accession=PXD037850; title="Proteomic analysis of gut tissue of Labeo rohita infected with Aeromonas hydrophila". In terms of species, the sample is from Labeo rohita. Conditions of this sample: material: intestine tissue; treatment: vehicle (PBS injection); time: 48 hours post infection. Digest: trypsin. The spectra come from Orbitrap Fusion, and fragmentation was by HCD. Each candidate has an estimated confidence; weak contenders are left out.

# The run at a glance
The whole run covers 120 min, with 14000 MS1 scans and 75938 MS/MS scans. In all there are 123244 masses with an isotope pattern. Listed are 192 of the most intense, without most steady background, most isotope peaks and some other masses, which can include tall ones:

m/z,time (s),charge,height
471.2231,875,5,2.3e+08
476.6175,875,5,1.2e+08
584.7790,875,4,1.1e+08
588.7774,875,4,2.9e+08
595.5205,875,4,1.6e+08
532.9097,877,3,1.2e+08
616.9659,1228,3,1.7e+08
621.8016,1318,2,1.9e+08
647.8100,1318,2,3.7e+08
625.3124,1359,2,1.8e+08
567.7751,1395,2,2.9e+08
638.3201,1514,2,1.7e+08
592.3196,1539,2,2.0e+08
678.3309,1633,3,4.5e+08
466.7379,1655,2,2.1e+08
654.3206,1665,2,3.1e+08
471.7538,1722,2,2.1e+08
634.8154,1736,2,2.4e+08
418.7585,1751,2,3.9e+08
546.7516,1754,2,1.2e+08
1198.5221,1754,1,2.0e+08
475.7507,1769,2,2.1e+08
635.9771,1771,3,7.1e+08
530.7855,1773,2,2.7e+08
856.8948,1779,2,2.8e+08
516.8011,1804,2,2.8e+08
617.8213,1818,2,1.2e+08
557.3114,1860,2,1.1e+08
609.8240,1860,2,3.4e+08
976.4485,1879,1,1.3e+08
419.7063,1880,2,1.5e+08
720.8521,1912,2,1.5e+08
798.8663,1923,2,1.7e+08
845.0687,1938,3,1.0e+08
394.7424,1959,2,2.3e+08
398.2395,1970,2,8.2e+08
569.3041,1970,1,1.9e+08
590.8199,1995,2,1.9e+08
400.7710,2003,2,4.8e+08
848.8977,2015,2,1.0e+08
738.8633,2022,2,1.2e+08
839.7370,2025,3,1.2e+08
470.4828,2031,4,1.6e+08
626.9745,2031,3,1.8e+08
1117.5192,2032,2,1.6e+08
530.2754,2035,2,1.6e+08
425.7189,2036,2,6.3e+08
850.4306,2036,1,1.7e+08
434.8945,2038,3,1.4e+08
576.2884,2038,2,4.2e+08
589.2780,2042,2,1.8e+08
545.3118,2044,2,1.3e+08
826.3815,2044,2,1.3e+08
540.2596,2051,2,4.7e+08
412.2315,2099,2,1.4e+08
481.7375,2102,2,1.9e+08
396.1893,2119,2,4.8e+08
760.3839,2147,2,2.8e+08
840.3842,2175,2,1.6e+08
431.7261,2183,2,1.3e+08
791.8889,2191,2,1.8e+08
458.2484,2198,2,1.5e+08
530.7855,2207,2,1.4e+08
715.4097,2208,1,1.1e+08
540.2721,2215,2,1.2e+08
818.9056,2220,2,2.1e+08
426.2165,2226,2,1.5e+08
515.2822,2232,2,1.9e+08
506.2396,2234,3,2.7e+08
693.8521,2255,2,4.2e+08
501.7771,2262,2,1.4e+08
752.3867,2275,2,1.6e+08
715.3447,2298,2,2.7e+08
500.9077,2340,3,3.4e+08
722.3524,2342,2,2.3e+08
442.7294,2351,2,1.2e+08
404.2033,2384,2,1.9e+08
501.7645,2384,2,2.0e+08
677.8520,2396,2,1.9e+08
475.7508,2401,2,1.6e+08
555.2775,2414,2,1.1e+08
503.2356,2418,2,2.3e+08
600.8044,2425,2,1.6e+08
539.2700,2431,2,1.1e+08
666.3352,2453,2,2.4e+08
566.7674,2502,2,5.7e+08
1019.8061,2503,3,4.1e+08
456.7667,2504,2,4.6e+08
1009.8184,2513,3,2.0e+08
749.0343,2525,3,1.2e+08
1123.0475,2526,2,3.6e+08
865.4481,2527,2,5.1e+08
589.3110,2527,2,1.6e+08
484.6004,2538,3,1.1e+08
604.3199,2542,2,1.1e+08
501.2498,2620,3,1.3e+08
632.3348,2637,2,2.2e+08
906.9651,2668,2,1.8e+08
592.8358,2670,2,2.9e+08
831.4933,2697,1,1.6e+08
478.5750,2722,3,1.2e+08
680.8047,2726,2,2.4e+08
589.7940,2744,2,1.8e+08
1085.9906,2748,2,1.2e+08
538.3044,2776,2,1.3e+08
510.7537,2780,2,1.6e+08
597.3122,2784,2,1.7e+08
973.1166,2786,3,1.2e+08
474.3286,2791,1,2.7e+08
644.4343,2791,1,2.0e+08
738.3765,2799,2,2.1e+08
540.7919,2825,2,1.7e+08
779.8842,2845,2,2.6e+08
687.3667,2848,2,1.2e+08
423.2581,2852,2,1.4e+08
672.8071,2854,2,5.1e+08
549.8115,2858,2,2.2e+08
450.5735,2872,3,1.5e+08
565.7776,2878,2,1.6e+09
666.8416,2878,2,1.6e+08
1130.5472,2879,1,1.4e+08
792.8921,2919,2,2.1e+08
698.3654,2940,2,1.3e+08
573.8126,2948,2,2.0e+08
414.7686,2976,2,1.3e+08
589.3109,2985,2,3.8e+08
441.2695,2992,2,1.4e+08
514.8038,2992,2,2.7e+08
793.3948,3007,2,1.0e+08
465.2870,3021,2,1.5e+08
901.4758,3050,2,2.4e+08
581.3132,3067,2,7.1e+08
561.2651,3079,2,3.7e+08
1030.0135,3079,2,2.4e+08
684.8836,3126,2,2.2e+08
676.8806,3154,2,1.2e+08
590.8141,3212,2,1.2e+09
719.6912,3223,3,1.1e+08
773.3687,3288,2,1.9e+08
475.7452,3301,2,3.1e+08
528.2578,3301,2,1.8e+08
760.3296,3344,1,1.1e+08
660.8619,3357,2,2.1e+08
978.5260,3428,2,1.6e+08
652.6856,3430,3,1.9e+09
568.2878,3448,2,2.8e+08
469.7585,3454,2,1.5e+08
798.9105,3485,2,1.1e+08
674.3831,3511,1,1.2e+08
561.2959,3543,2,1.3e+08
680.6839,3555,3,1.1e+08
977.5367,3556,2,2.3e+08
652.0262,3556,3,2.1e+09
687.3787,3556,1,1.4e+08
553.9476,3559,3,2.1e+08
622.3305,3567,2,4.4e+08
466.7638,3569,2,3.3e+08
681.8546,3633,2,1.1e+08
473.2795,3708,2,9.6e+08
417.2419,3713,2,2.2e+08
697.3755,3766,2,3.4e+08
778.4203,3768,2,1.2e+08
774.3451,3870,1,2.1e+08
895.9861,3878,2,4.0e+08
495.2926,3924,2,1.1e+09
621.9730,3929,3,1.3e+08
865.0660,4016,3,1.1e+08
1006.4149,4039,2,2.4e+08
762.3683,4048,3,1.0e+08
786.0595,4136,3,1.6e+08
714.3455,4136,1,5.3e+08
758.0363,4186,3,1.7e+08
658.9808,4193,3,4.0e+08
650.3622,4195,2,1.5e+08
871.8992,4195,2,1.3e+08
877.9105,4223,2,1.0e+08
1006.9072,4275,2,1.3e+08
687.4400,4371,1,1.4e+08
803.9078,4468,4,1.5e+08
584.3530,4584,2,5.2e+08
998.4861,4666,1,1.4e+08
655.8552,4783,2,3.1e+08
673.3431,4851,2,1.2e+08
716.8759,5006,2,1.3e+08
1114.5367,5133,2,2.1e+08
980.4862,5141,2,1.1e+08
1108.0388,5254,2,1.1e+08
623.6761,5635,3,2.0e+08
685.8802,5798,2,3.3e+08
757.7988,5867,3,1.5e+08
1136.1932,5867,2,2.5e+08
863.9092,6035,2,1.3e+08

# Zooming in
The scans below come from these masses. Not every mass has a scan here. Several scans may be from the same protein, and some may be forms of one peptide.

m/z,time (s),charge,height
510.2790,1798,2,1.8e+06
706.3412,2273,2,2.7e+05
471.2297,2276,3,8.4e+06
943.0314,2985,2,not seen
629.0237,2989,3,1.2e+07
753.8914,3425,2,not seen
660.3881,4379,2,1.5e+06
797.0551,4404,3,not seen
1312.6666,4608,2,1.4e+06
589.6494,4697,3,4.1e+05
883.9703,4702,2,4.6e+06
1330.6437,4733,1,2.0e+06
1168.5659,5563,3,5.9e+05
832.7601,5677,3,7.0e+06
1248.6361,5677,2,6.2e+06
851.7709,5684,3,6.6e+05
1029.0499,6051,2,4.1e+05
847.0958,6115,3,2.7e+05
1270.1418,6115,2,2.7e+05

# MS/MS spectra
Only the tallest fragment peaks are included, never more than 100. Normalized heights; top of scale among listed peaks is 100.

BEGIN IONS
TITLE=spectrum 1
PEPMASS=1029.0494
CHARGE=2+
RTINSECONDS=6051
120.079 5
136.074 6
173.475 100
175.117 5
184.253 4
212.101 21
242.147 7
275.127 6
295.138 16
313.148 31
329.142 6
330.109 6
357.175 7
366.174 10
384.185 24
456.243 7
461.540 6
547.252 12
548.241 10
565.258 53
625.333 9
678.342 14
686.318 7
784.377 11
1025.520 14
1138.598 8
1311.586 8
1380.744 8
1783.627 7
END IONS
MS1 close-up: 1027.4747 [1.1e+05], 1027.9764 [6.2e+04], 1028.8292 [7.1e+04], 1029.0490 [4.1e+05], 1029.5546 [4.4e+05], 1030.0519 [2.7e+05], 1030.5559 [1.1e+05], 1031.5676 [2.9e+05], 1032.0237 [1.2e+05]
Best candidate: VAADVNDVQLLQLLPNTAY (confidence 90%)
Annotation: Y immonium 136.074, b3 242.147, int(PNT-H2O) 295.138, int(PNT) 313.148, int(DVN) 329.142, b4 357.175, int(PNTA) 384.185, b5 456.243, y5-H2O 547.252, y5 565.258, y6 678.342, b8 784.377, b10 1025.520, b11 1138.598

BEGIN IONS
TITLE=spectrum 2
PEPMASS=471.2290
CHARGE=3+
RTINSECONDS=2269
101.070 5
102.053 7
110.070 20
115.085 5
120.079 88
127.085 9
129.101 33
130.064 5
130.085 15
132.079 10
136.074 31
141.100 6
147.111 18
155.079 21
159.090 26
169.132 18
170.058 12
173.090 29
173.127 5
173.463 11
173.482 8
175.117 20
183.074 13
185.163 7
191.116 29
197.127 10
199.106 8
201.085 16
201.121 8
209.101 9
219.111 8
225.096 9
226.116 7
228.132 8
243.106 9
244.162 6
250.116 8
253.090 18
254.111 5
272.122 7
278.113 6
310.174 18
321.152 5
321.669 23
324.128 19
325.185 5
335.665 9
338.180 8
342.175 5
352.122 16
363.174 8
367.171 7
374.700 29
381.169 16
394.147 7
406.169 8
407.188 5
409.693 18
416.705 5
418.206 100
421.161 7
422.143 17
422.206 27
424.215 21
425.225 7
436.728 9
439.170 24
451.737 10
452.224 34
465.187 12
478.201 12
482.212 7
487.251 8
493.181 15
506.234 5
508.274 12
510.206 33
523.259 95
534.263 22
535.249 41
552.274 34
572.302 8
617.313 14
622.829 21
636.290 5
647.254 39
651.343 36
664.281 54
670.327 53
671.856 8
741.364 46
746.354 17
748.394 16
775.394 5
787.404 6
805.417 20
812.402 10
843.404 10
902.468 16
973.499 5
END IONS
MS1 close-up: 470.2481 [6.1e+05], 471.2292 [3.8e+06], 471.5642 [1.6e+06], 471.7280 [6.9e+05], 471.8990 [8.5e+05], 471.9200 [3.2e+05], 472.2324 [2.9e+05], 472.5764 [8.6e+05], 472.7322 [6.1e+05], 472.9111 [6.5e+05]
Best candidate: WDHAPGPVQNYK (confidence 99%)
Annotation: Q immonium 101.070, H immonium 110.070, y1-H2O 129.101, y1-NH3 130.085, Y immonium 136.074, y1 147.111, W immonium 159.090, int(APG) 226.116, y2 310.174, int(DHA) 324.128, int(PVQ) 325.185, int(VQN) 342.175, int(HAPG) 363.174, y6++ 374.700, b7++ 381.169, int(QNY) 406.169, y3-NH3 407.188, b3-H2O 421.161, y3 424.215, b3 439.170, y8++ 451.737, a4 482.212, y9++ 487.251, b4 510.206, y4-H2O 534.263, y4-NH3 535.249, y4 552.274, y5 651.343, b6 664.281, y6 748.394, y7 805.417, y8 902.468, y9 973.499

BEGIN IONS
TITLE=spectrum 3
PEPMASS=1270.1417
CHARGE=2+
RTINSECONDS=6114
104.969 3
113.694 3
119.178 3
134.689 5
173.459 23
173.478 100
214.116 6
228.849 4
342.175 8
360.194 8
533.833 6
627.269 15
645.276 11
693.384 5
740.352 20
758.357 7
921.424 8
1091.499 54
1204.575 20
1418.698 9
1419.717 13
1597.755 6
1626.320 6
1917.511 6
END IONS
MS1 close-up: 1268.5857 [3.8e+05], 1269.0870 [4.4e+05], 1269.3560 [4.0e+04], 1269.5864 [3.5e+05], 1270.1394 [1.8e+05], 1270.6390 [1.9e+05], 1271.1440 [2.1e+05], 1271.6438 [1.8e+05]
Best candidate: (carb)-GLQSDTLYTVTLIPVYAEGDGQR (confidence 40%)
Annotation: b2 214.116, b3 342.175, y3 360.194, b6-H2O 627.269, b6 645.276, b7-H2O 740.352, b7 758.357, b8 921.424, y10 1091.499, y11 1204.575, y13 1418.698

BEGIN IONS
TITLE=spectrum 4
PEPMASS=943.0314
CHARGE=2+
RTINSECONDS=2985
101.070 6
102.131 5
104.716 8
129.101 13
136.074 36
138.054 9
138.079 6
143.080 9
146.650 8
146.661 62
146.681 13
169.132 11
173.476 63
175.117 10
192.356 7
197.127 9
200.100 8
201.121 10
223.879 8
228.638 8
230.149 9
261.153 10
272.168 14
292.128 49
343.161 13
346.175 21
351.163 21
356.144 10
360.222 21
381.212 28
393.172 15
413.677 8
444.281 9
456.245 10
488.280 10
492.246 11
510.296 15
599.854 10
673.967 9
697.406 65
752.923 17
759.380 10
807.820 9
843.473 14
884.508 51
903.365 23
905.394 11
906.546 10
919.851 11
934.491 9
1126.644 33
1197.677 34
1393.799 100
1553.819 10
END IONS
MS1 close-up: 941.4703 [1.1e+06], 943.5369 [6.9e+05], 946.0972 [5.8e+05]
Best candidate: VTYQPVAGGKPLSVQVGGK (confidence 90%)
Annotation: Q immonium 101.070, y1-H2O 129.101, Y immonium 136.074, int(PV-CO) 169.132, int(PV) 197.127, b2 201.121, y3 261.153, int(YQ) 292.128, b3-H2O 346.175, y4 360.222, int(TYQ) 393.172, y5 488.280, b4 492.246, int(PVAGGK) 510.296, y15++ 697.406, y16-NH3++ 752.923, y9 884.508, y12 1126.644, y13 1197.677, y15 1393.799

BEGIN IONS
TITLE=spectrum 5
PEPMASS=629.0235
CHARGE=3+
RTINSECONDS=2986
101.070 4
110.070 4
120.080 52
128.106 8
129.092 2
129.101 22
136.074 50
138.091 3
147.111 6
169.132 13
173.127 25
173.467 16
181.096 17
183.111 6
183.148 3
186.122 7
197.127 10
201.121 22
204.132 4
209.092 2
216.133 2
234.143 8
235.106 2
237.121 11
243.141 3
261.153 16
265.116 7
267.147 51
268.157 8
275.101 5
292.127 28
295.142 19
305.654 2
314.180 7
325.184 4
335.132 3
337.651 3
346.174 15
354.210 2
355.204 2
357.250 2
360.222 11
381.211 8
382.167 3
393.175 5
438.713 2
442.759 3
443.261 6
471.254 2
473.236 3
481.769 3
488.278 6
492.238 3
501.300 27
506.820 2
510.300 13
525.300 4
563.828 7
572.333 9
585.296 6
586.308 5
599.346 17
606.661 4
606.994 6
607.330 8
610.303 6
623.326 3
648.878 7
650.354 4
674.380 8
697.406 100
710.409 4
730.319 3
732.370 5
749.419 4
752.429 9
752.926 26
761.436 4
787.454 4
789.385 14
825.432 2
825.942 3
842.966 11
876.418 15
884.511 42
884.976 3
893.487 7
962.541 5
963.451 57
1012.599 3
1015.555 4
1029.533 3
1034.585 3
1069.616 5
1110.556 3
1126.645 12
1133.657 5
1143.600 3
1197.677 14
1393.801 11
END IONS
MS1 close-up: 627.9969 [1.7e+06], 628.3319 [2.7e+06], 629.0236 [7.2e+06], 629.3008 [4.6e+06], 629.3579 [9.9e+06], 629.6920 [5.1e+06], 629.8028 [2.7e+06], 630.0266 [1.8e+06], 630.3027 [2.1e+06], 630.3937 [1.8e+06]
Same neutral mass as scan 4, at another charge and at about the same time. The peaks in common include that scan's y3, y4, y5, y9, y12, y13, y15 and y15++.
Best candidate: VTYQPVAGGKPLSVQVGGK (confidence 99%)
Annotation: Q immonium 101.070, y1-H2O 129.101, Y immonium 136.074, y1 147.111, int(PV-CO) 169.132, a2 173.127, b2-H2O 183.111, y2-H2O 186.122, int(PV) 197.127, b2 201.121, y2 204.132, int(TY-CO) 237.121, y3-H2O 243.141, y3 261.153, int(TY) 265.116, int(YQ) 292.127, int(AGGK) 314.180, int(QPV) 325.184, b3-H2O 346.174, y4 360.222, int(TYQ) 393.175, y9++ 442.759, y5-NH3 471.254, y5 488.278, b4 492.238, int(PVAGGK) 510.300, int(PLSVQ) 525.300, y12++ 563.828, y13++ 599.346, y14++ 648.878, y7 674.380, y15++ 697.406, y16-H2O++ 752.429, y16-NH3++ 752.926, y16++ 761.436, y8 787.454, y17++ 842.966, y9 884.511, y18-NH3++ 884.976, y18++ 893.487, y10 1012.599, y11 1069.616, y12 1126.645, y13 1197.677, y15 1393.801
Likely co-fragmented peptide: FFSSGC(cam)APGISK (2+, m/z 629.30): y2 234.143, b2 295.142, y5 501.300, y6 572.333, y8 789.385, y9 876.418, y10 963.451

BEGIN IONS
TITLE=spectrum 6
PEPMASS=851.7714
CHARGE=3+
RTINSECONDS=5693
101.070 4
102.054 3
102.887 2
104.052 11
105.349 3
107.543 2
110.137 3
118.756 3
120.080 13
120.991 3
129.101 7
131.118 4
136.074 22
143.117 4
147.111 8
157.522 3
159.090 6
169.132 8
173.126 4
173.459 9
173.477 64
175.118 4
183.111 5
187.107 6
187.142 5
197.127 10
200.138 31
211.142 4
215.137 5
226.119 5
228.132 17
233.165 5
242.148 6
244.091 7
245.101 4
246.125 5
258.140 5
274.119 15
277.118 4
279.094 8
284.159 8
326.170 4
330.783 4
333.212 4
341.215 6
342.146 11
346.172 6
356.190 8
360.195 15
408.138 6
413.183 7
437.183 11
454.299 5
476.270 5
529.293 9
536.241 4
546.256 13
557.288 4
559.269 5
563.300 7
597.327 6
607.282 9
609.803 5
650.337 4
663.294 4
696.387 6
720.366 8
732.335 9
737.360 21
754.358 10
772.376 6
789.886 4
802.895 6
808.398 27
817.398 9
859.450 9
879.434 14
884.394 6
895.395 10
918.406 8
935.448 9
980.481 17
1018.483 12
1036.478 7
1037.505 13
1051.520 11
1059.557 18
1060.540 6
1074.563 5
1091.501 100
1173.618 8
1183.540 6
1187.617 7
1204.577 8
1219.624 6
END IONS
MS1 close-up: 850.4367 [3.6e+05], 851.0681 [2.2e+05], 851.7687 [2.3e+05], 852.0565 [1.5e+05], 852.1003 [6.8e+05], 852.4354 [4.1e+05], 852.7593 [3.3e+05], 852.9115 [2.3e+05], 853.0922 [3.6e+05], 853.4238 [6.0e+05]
Best candidate: (cam)-GLQSDTLYTVTLIPVYAEGDGQR (confidence 40%)
Annotation: Q immonium 101.070, E immonium 102.054, Y immonium 136.074, y1 175.118, a2 200.138, b2 228.132, b3 356.190, y3 360.195, y10++ 546.256, y12-H2O++ 650.337, y7 732.335, b7-H2O 754.358, b7 772.376, y8 895.395, b8-NH3 918.406, b8 935.448, b9-H2O 1018.483, b9 1036.478, y10 1091.501, y11 1204.577

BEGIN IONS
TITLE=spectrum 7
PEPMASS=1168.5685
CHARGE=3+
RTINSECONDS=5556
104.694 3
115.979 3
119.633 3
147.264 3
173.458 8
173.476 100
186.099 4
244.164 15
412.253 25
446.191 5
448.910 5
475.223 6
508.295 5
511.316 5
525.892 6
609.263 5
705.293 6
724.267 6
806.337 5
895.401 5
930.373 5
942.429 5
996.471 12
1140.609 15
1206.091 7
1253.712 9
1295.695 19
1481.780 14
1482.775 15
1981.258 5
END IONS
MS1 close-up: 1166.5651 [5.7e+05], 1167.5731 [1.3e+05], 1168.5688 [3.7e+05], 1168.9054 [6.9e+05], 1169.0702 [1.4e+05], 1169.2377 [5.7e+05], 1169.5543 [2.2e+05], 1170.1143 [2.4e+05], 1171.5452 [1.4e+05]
Best candidate: SQTEYDVAVTPVYDEGPGNPMLGSAVTDVVPAPK (confidence 90%)
Annotation: y2 244.164, y4 412.253, b4 446.191, y5 511.316, b5 609.263, b6 724.267, y12 1140.609, y13 1253.712, y15 1481.780, y15 isotope 1482.775

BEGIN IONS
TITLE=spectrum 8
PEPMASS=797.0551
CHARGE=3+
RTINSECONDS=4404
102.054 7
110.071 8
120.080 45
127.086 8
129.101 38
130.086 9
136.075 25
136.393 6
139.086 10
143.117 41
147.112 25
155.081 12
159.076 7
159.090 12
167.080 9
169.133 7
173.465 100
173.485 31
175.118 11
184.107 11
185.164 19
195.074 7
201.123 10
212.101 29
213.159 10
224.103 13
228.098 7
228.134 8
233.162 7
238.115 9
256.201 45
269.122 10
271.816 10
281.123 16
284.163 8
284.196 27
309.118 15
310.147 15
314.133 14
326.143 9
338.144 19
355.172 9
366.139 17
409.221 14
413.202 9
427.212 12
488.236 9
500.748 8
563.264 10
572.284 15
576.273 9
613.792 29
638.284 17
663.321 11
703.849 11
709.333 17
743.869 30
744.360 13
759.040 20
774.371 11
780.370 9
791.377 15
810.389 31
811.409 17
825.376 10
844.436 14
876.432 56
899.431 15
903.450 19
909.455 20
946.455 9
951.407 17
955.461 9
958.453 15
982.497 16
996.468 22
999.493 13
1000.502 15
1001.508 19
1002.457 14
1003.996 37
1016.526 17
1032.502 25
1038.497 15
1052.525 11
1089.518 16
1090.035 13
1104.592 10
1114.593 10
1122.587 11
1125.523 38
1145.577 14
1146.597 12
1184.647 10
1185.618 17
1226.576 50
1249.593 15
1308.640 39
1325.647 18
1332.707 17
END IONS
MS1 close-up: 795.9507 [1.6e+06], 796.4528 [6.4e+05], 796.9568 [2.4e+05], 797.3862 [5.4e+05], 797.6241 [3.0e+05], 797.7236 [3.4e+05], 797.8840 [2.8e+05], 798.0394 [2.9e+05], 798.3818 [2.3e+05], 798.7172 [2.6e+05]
Best candidate: (cam)-GPGGGPGTPTDLVTSEVTHYSFR (confidence 45%)
Annotation: E immonium 102.054, H immonium 110.071, F immonium 120.080, Y immonium 136.075, y1 175.118, a2 184.107, b2 212.101, b3 269.122, int(PTD) 314.133, b4 326.143, y5++ 355.172, y3 409.221, y9++ 563.264, y4 572.284, y10++ 613.792, b8 638.284, y11++ 663.321, y5 709.333, precursor-NH3+++ 791.377, y6 810.389, y15++ 876.432, y7 909.455, y17-H2O++ 946.455, b11 951.407, y17++ 955.461, y18++ 1003.996, y19++ 1032.502, y8 1038.497, y21++ 1089.518, y9 1125.523, y10 1226.576, y11-NH3 1308.640, y11 1325.647

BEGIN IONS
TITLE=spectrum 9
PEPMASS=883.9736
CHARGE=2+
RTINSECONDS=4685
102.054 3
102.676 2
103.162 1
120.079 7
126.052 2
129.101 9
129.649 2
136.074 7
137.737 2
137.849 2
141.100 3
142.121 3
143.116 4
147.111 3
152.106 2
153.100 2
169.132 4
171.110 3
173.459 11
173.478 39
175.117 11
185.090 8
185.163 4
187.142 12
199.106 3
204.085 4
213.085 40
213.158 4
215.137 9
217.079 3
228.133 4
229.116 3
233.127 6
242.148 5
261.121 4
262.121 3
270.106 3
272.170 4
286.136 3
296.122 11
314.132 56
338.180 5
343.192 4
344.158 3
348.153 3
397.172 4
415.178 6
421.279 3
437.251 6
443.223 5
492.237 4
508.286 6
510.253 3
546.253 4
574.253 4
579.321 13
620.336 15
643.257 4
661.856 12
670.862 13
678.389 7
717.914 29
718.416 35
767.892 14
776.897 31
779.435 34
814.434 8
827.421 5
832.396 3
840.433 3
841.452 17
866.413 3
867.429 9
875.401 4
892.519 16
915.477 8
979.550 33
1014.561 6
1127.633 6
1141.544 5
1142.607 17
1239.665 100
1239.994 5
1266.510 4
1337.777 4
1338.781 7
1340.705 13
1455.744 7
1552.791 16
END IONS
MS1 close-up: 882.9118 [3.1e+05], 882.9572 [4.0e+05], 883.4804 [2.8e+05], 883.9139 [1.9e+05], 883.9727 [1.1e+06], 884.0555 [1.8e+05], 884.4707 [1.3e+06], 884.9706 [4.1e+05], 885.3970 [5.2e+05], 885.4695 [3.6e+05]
Best candidate: LTPDTPYSITVAAVYR (confidence 99%)
Annotation: Y immonium 136.074, int(VA-CO) 143.116, int(VA) 171.110, y1 175.117, int(PD-CO) 185.090, a2 187.142, int(TP) 199.106, int(PD) 213.085, b2 215.137, int(DT) 217.079, int(PY-CO) 233.127, int(VAA) 242.148, int(PY) 261.121, int(TPD-H2O) 296.122, int(TPD) 314.132, y2 338.180, int(TVAA) 343.192, int(PYS) 348.153, int(TPDT) 415.178, y3 437.251, y4 508.286, b5-H2O 510.253, y5 579.321, y11++ 620.336, y12-H2O++ 661.856, y12++ 670.862, y6 678.389, y14-H2O++ 767.892, y14++ 776.897, y7 779.435, y15++ 827.421, b8 875.401, y8 892.519, y9 979.550, y10 1142.607, y11 1239.665, y12 1340.705, y13 1455.744, y14 1552.791

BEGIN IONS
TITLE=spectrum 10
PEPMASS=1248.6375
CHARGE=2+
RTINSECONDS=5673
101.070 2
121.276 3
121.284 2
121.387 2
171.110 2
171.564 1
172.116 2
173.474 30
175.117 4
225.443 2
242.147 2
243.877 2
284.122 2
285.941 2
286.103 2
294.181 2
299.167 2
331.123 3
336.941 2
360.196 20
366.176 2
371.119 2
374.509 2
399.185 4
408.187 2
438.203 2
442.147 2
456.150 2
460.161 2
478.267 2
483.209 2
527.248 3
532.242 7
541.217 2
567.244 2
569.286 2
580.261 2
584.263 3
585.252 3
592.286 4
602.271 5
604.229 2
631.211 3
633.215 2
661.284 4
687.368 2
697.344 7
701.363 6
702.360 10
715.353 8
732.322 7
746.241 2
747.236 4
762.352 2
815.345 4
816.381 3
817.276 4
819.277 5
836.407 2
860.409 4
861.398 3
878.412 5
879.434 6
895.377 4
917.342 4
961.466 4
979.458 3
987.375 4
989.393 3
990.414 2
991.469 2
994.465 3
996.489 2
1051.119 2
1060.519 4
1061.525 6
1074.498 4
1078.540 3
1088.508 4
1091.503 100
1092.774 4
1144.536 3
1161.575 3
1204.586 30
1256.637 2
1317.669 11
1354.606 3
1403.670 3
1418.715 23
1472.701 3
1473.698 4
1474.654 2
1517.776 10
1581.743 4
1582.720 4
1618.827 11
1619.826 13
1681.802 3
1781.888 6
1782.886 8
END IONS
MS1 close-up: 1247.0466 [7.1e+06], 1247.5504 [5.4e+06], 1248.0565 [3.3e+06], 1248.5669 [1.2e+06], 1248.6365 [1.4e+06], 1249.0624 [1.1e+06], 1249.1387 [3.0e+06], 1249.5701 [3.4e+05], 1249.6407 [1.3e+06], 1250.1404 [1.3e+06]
Best candidate: GLQSDTLYTVTLIPVYAEGDGQR (confidence 99%)
Annotation: Q immonium 101.070, b2 171.110, y1 175.117, int(LQ) 242.147, b3 299.167, int(QSD) 331.123, y3 360.196, b5-H2O 483.209, y5 532.242, b6-H2O 584.263, b6-NH3 585.252, b6 602.271, y6 661.284, b7-H2O 697.344, b7 715.353, y7 732.322, b8-H2O 860.409, b8-NH3 861.398, b8 878.412, y8 895.377, b9-H2O 961.466, b9 979.458, b10-H2O 1060.519, b10-H2O isotope 1061.525, b10 1078.540, y10 1091.503, b11-H2O 1161.575, y11 1204.586, y12 1317.669, y13 1418.715, y14 1517.776, y15 1618.827, y15 isotope 1619.826, y16 1781.888, y16 isotope 1782.886

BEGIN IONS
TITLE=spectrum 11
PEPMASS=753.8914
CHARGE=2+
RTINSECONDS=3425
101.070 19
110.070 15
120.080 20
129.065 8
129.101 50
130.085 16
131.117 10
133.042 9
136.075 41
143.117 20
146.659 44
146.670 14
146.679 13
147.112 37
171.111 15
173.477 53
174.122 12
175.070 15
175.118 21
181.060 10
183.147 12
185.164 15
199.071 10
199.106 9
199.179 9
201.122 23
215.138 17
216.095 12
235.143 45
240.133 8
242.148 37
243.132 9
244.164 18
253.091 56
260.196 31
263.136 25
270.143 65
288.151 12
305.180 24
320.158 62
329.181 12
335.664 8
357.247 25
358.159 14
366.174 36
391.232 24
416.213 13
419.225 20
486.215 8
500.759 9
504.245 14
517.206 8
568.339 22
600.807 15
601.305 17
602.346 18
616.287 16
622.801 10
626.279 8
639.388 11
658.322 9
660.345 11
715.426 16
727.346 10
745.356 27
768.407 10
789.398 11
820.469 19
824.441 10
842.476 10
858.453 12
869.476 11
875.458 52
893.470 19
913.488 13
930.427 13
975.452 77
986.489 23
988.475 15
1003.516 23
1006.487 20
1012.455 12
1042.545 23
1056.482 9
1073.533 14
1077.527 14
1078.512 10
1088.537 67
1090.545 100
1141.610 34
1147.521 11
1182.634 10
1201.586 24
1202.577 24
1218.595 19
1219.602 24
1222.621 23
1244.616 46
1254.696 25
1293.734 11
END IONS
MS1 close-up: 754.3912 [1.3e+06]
Best candidate: VYGVIGEESSEPLK (confidence 98%)
Annotation: y1-H2O 129.101, y1-NH3 130.085, Y immonium 136.075, y1 147.112, a2 235.143, y2 260.196, b2 263.136, b3 320.158, y3 357.247, a4 391.232, b4 419.225, y6 660.345, y7 789.398, y9 975.452, y10 1088.537, y12 1244.616

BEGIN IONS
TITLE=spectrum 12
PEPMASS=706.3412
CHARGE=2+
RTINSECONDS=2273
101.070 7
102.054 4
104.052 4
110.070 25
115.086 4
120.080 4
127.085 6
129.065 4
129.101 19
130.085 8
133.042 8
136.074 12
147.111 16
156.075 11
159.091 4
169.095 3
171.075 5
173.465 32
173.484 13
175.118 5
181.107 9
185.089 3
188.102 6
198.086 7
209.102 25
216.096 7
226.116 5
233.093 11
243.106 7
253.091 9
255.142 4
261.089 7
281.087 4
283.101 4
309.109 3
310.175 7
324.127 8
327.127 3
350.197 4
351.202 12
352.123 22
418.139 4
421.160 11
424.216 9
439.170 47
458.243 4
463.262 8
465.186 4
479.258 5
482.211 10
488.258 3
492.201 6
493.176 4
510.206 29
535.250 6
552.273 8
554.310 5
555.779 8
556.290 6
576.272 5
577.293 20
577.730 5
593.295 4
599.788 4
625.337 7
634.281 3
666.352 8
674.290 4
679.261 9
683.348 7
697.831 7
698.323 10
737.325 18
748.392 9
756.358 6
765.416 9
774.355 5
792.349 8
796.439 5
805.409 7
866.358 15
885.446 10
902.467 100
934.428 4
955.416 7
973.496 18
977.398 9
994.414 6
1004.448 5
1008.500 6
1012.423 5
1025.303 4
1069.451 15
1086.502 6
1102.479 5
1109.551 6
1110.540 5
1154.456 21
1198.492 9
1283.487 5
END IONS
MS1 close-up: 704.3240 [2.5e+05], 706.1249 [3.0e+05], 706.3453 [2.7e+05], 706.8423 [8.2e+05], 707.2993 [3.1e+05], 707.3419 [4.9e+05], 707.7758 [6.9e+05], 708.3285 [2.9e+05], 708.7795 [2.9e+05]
The same neutral mass as scan 2, at another charge and at about the same time. The peaks in common include that scan's y1, y2, y3, y4, y6, y7, y8 and y9.
Best candidate: WDHAPGPVQNYK (confidence 99%)
Annotation: Q immonium 101.070, H immonium 110.070, y1-H2O 129.101, y1-NH3 130.085, Y immonium 136.074, y1 147.111, W immonium 159.091, int(APG) 226.116, y2 310.175, int(DHA) 324.127, int(PGPV) 351.202, b3-H2O 421.160, y3 424.216, b3 439.170, int(PGPVQ) 479.258, a4 482.211, b4-H2O 492.201, b4 510.206, y4-NH3 535.250, y4 552.273, y10++ 555.779, precursor-NH3++ 697.831, y6 748.392, y7 805.409, y8-NH3 885.446, y8 902.467, y9 973.496
Likely co-fragmented peptide: NTEGGYLC(cam)SC(cam)PR (2+, m/z 707.30): y1 175.118, b2 216.096, y5 679.261, y8 1012.423, y9 1069.451, y10 1198.492

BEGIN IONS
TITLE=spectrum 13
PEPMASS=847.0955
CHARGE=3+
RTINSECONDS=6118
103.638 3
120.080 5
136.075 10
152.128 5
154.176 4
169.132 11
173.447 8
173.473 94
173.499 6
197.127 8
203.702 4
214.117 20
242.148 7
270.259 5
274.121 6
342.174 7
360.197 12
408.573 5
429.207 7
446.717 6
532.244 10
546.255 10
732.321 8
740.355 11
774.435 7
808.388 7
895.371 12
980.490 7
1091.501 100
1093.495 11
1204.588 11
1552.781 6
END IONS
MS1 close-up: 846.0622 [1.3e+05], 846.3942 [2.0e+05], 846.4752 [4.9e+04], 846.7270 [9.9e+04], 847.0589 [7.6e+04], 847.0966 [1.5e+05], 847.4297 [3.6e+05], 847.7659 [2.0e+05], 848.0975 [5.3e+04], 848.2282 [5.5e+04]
Best candidate: (carb)-GLQSDTLYTVTLIPVYAEGDGQR (confidence 40%)
Annotation: Y immonium 136.075, int(PV-CO) 169.132, int(PV) 197.127, b2 214.117, int(LQ) 242.148, b3 342.174, y3 360.197, b4 429.207, y5 532.244, y10++ 546.255, y7 732.321, b7-H2O 740.355, y10 1091.501, y11 1204.588

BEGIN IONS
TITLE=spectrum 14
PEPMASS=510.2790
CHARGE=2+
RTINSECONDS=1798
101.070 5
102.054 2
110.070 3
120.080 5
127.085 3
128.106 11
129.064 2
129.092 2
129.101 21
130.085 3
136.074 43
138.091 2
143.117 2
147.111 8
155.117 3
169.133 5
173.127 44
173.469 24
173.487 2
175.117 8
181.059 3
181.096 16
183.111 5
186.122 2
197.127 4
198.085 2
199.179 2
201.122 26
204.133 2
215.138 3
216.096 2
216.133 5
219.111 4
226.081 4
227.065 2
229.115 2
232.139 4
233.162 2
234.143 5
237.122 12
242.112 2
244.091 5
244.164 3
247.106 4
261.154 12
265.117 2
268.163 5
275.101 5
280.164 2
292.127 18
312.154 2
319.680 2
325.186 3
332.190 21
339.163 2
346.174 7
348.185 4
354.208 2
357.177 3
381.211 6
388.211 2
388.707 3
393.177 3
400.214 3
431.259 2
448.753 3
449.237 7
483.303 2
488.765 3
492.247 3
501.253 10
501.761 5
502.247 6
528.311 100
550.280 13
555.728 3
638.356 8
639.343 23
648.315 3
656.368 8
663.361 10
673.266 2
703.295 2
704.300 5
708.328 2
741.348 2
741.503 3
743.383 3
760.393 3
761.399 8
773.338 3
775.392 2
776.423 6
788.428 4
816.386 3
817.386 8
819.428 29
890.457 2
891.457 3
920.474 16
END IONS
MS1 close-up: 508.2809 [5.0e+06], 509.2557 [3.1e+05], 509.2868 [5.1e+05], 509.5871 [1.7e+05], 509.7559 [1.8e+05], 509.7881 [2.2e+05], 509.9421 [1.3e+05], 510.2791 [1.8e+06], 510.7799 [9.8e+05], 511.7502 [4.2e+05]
Against scan 4, this peptide measures about 865.50 Da lighter. Shared peaks include scan 4's b2, b4 and y3.
Best candidate: VTYQPVAGGK (confidence 99%)
Annotation: Q immonium 101.070, int(AG) 129.064, y1-H2O 129.101, y1-NH3 130.085, Y immonium 136.074, y1 147.111, int(PV-CO) 169.133, a2 173.127, b2-H2O 183.111, y2-H2O 186.122, int(PV) 197.127, b2 201.122, y2 204.133, y5++ 216.133, int(TY-CO) 237.122, int(TY-H2O) 247.106, y3 261.154, int(TY) 265.117, int(PVA) 268.163, int(YQ) 292.127, int(QPV) 325.186, y4 332.190, b3-H2O 346.174, int(TYQ) 393.177, y5 431.259, b4 492.247, precursor-NH3++ 501.761, y6 528.311, y7-NH3 639.343, y7 656.368, y8 819.428, y9 920.474

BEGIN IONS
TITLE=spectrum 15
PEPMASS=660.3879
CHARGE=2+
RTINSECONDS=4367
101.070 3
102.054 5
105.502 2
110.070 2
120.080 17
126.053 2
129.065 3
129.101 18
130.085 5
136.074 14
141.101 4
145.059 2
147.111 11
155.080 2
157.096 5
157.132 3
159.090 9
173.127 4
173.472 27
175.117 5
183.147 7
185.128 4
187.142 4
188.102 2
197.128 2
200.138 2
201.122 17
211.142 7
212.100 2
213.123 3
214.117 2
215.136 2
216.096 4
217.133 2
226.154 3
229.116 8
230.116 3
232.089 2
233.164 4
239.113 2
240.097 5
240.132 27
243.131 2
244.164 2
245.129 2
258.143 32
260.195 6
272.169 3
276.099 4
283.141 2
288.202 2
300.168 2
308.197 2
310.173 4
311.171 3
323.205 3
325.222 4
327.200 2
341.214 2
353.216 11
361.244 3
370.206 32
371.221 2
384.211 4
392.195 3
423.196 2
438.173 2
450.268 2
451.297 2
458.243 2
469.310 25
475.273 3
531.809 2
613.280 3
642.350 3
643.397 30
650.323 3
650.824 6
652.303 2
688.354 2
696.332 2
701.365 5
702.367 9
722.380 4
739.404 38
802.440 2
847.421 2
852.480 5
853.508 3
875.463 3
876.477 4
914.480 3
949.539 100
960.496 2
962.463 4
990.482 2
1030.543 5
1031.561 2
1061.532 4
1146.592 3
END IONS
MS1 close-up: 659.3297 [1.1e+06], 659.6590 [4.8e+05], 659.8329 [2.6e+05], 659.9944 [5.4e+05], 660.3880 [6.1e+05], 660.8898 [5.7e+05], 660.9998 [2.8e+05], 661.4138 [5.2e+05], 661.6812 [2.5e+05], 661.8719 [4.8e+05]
Best candidate: GVTLPLPPAGELR (confidence 99%)
Annotation: int(AG-CO) 101.070, E immonium 102.054, int(AG) 129.065, a2 129.101, b2 157.096, int(VT-CO) 173.127, y1 175.117, int(LP-CO) 183.147, int(TL-CO) 187.142, int(TL-H2O) 197.128, int(VT) 201.122, int(LP) 211.142, int(TL) 215.136, b3-H2O 240.132, int(EL) 243.131, b3 258.143, y2 288.202, int(PLP) 308.197, b4-H2O 353.216, y7++ 370.206, b4 371.221, b5-H2O 450.268, y9++ 475.273, y10++ 531.809, y6 642.350, y7-NH3 722.380, y7 739.404, y8 852.480, y9 949.539

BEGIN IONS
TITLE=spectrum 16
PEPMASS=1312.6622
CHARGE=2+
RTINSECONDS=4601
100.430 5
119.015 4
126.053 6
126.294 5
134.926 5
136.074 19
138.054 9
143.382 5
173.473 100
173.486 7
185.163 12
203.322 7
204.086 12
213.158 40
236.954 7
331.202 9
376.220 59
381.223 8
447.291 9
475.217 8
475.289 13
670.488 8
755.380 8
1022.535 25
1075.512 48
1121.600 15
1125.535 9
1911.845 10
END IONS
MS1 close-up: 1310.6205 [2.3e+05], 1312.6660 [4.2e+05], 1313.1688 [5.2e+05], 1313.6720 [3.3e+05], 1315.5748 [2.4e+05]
Best candidate: VIYVPAAGGAESMEQVSGTTTSTVLR (confidence 60%)
Annotation: Y immonium 136.074, a2 185.163, b2 213.158, b3 376.220, a4 447.291, b4 475.289, y14++ 755.380, y10 1022.535, y22++ 1075.512, y11 1121.600

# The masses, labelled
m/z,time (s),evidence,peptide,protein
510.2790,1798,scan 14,VTYQPVAGGK,Collagen alpha-1(XII) chain (A0A498NK49)
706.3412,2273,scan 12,WDHAPGPVQNYK,Collagen alpha-1(XII) chain (A0A498NK49)
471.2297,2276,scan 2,WDHAPGPVQNYK,Collagen alpha-1(XII) chain (A0A498NK49)
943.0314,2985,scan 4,VTYQPVAGGKPLSVQVGGK,Collagen alpha-1(XII) chain (A0A498NK49)
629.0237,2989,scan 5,VTYQPVAGGKPLSVQVGGK,Collagen alpha-1(XII) chain (A0A498NK49)
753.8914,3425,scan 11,VYGVIGEESSEPLK,Collagen alpha-1(XII) chain (A0A498NK49)
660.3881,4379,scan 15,GVTLPLPPAGELR,Collagen alpha-1(XII) chain (A0A498NK49)
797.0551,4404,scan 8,(cam)-GPGGGPGTPTDLVTSEVTHYSFR (only a guess),"Collagen alpha-1(XII) chain (A0A498NK49), if the peptide is right"
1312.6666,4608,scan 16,VIYVPAAGGAESMEQVSGTTTSTVLR (uncertain),"Collagen alpha-1(XII) chain (A0A498NK49), if the peptide is right"
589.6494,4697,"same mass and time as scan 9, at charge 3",LTPDTPYSITVAAVYR,Collagen alpha-1(XII) chain (A0A498NK49)
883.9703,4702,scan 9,LTPDTPYSITVAAVYR,Collagen alpha-1(XII) chain (A0A498NK49)
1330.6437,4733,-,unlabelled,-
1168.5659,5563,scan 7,SQTEYDVAVTPVYDEGPGNPMLGSAVTDVVPAPK,Collagen alpha-1(XII) chain (A0A498NK49)
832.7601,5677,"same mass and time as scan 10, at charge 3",GLQSDTLYTVTLIPVYAEGDGQR,Collagen alpha-1(XII) chain (A0A498NK49)
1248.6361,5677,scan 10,GLQSDTLYTVTLIPVYAEGDGQR,Collagen alpha-1(XII) chain (A0A498NK49)
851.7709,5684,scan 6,(cam)-GLQSDTLYTVTLIPVYAEGDGQR (only a guess),"Collagen alpha-1(XII) chain (A0A498NK49), if the peptide is right"
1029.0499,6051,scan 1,VAADVNDVQLLQLLPNTAY,Collagen alpha-1(XII) chain (A0A498NK49)
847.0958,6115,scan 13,(carb)-GLQSDTLYTVTLIPVYAEGDGQR (only a guess),"Collagen alpha-1(XII) chain (A0A498NK49), if the peptide is right"
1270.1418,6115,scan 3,(carb)-GLQSDTLYTVTLIPVYAEGDGQR (only a guess),"Collagen alpha-1(XII) chain (A0A498NK49), if the peptide is right"

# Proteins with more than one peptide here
- Scans 1, 2, 4, 5, 7, 9, 10, 11, 12, 14 and 15: 9 peptides of Collagen alpha-1(XII) chain (ROHU_016329, A0A498NK49). These scans cover residues 2474-2487, 2544-2562, 2582-2594, 2647-2680, 2787-2817, 2826-2841 and 2915-2937 of its 4626 residues. Scans 3, 6, 8, 13 and 16 may belong here too.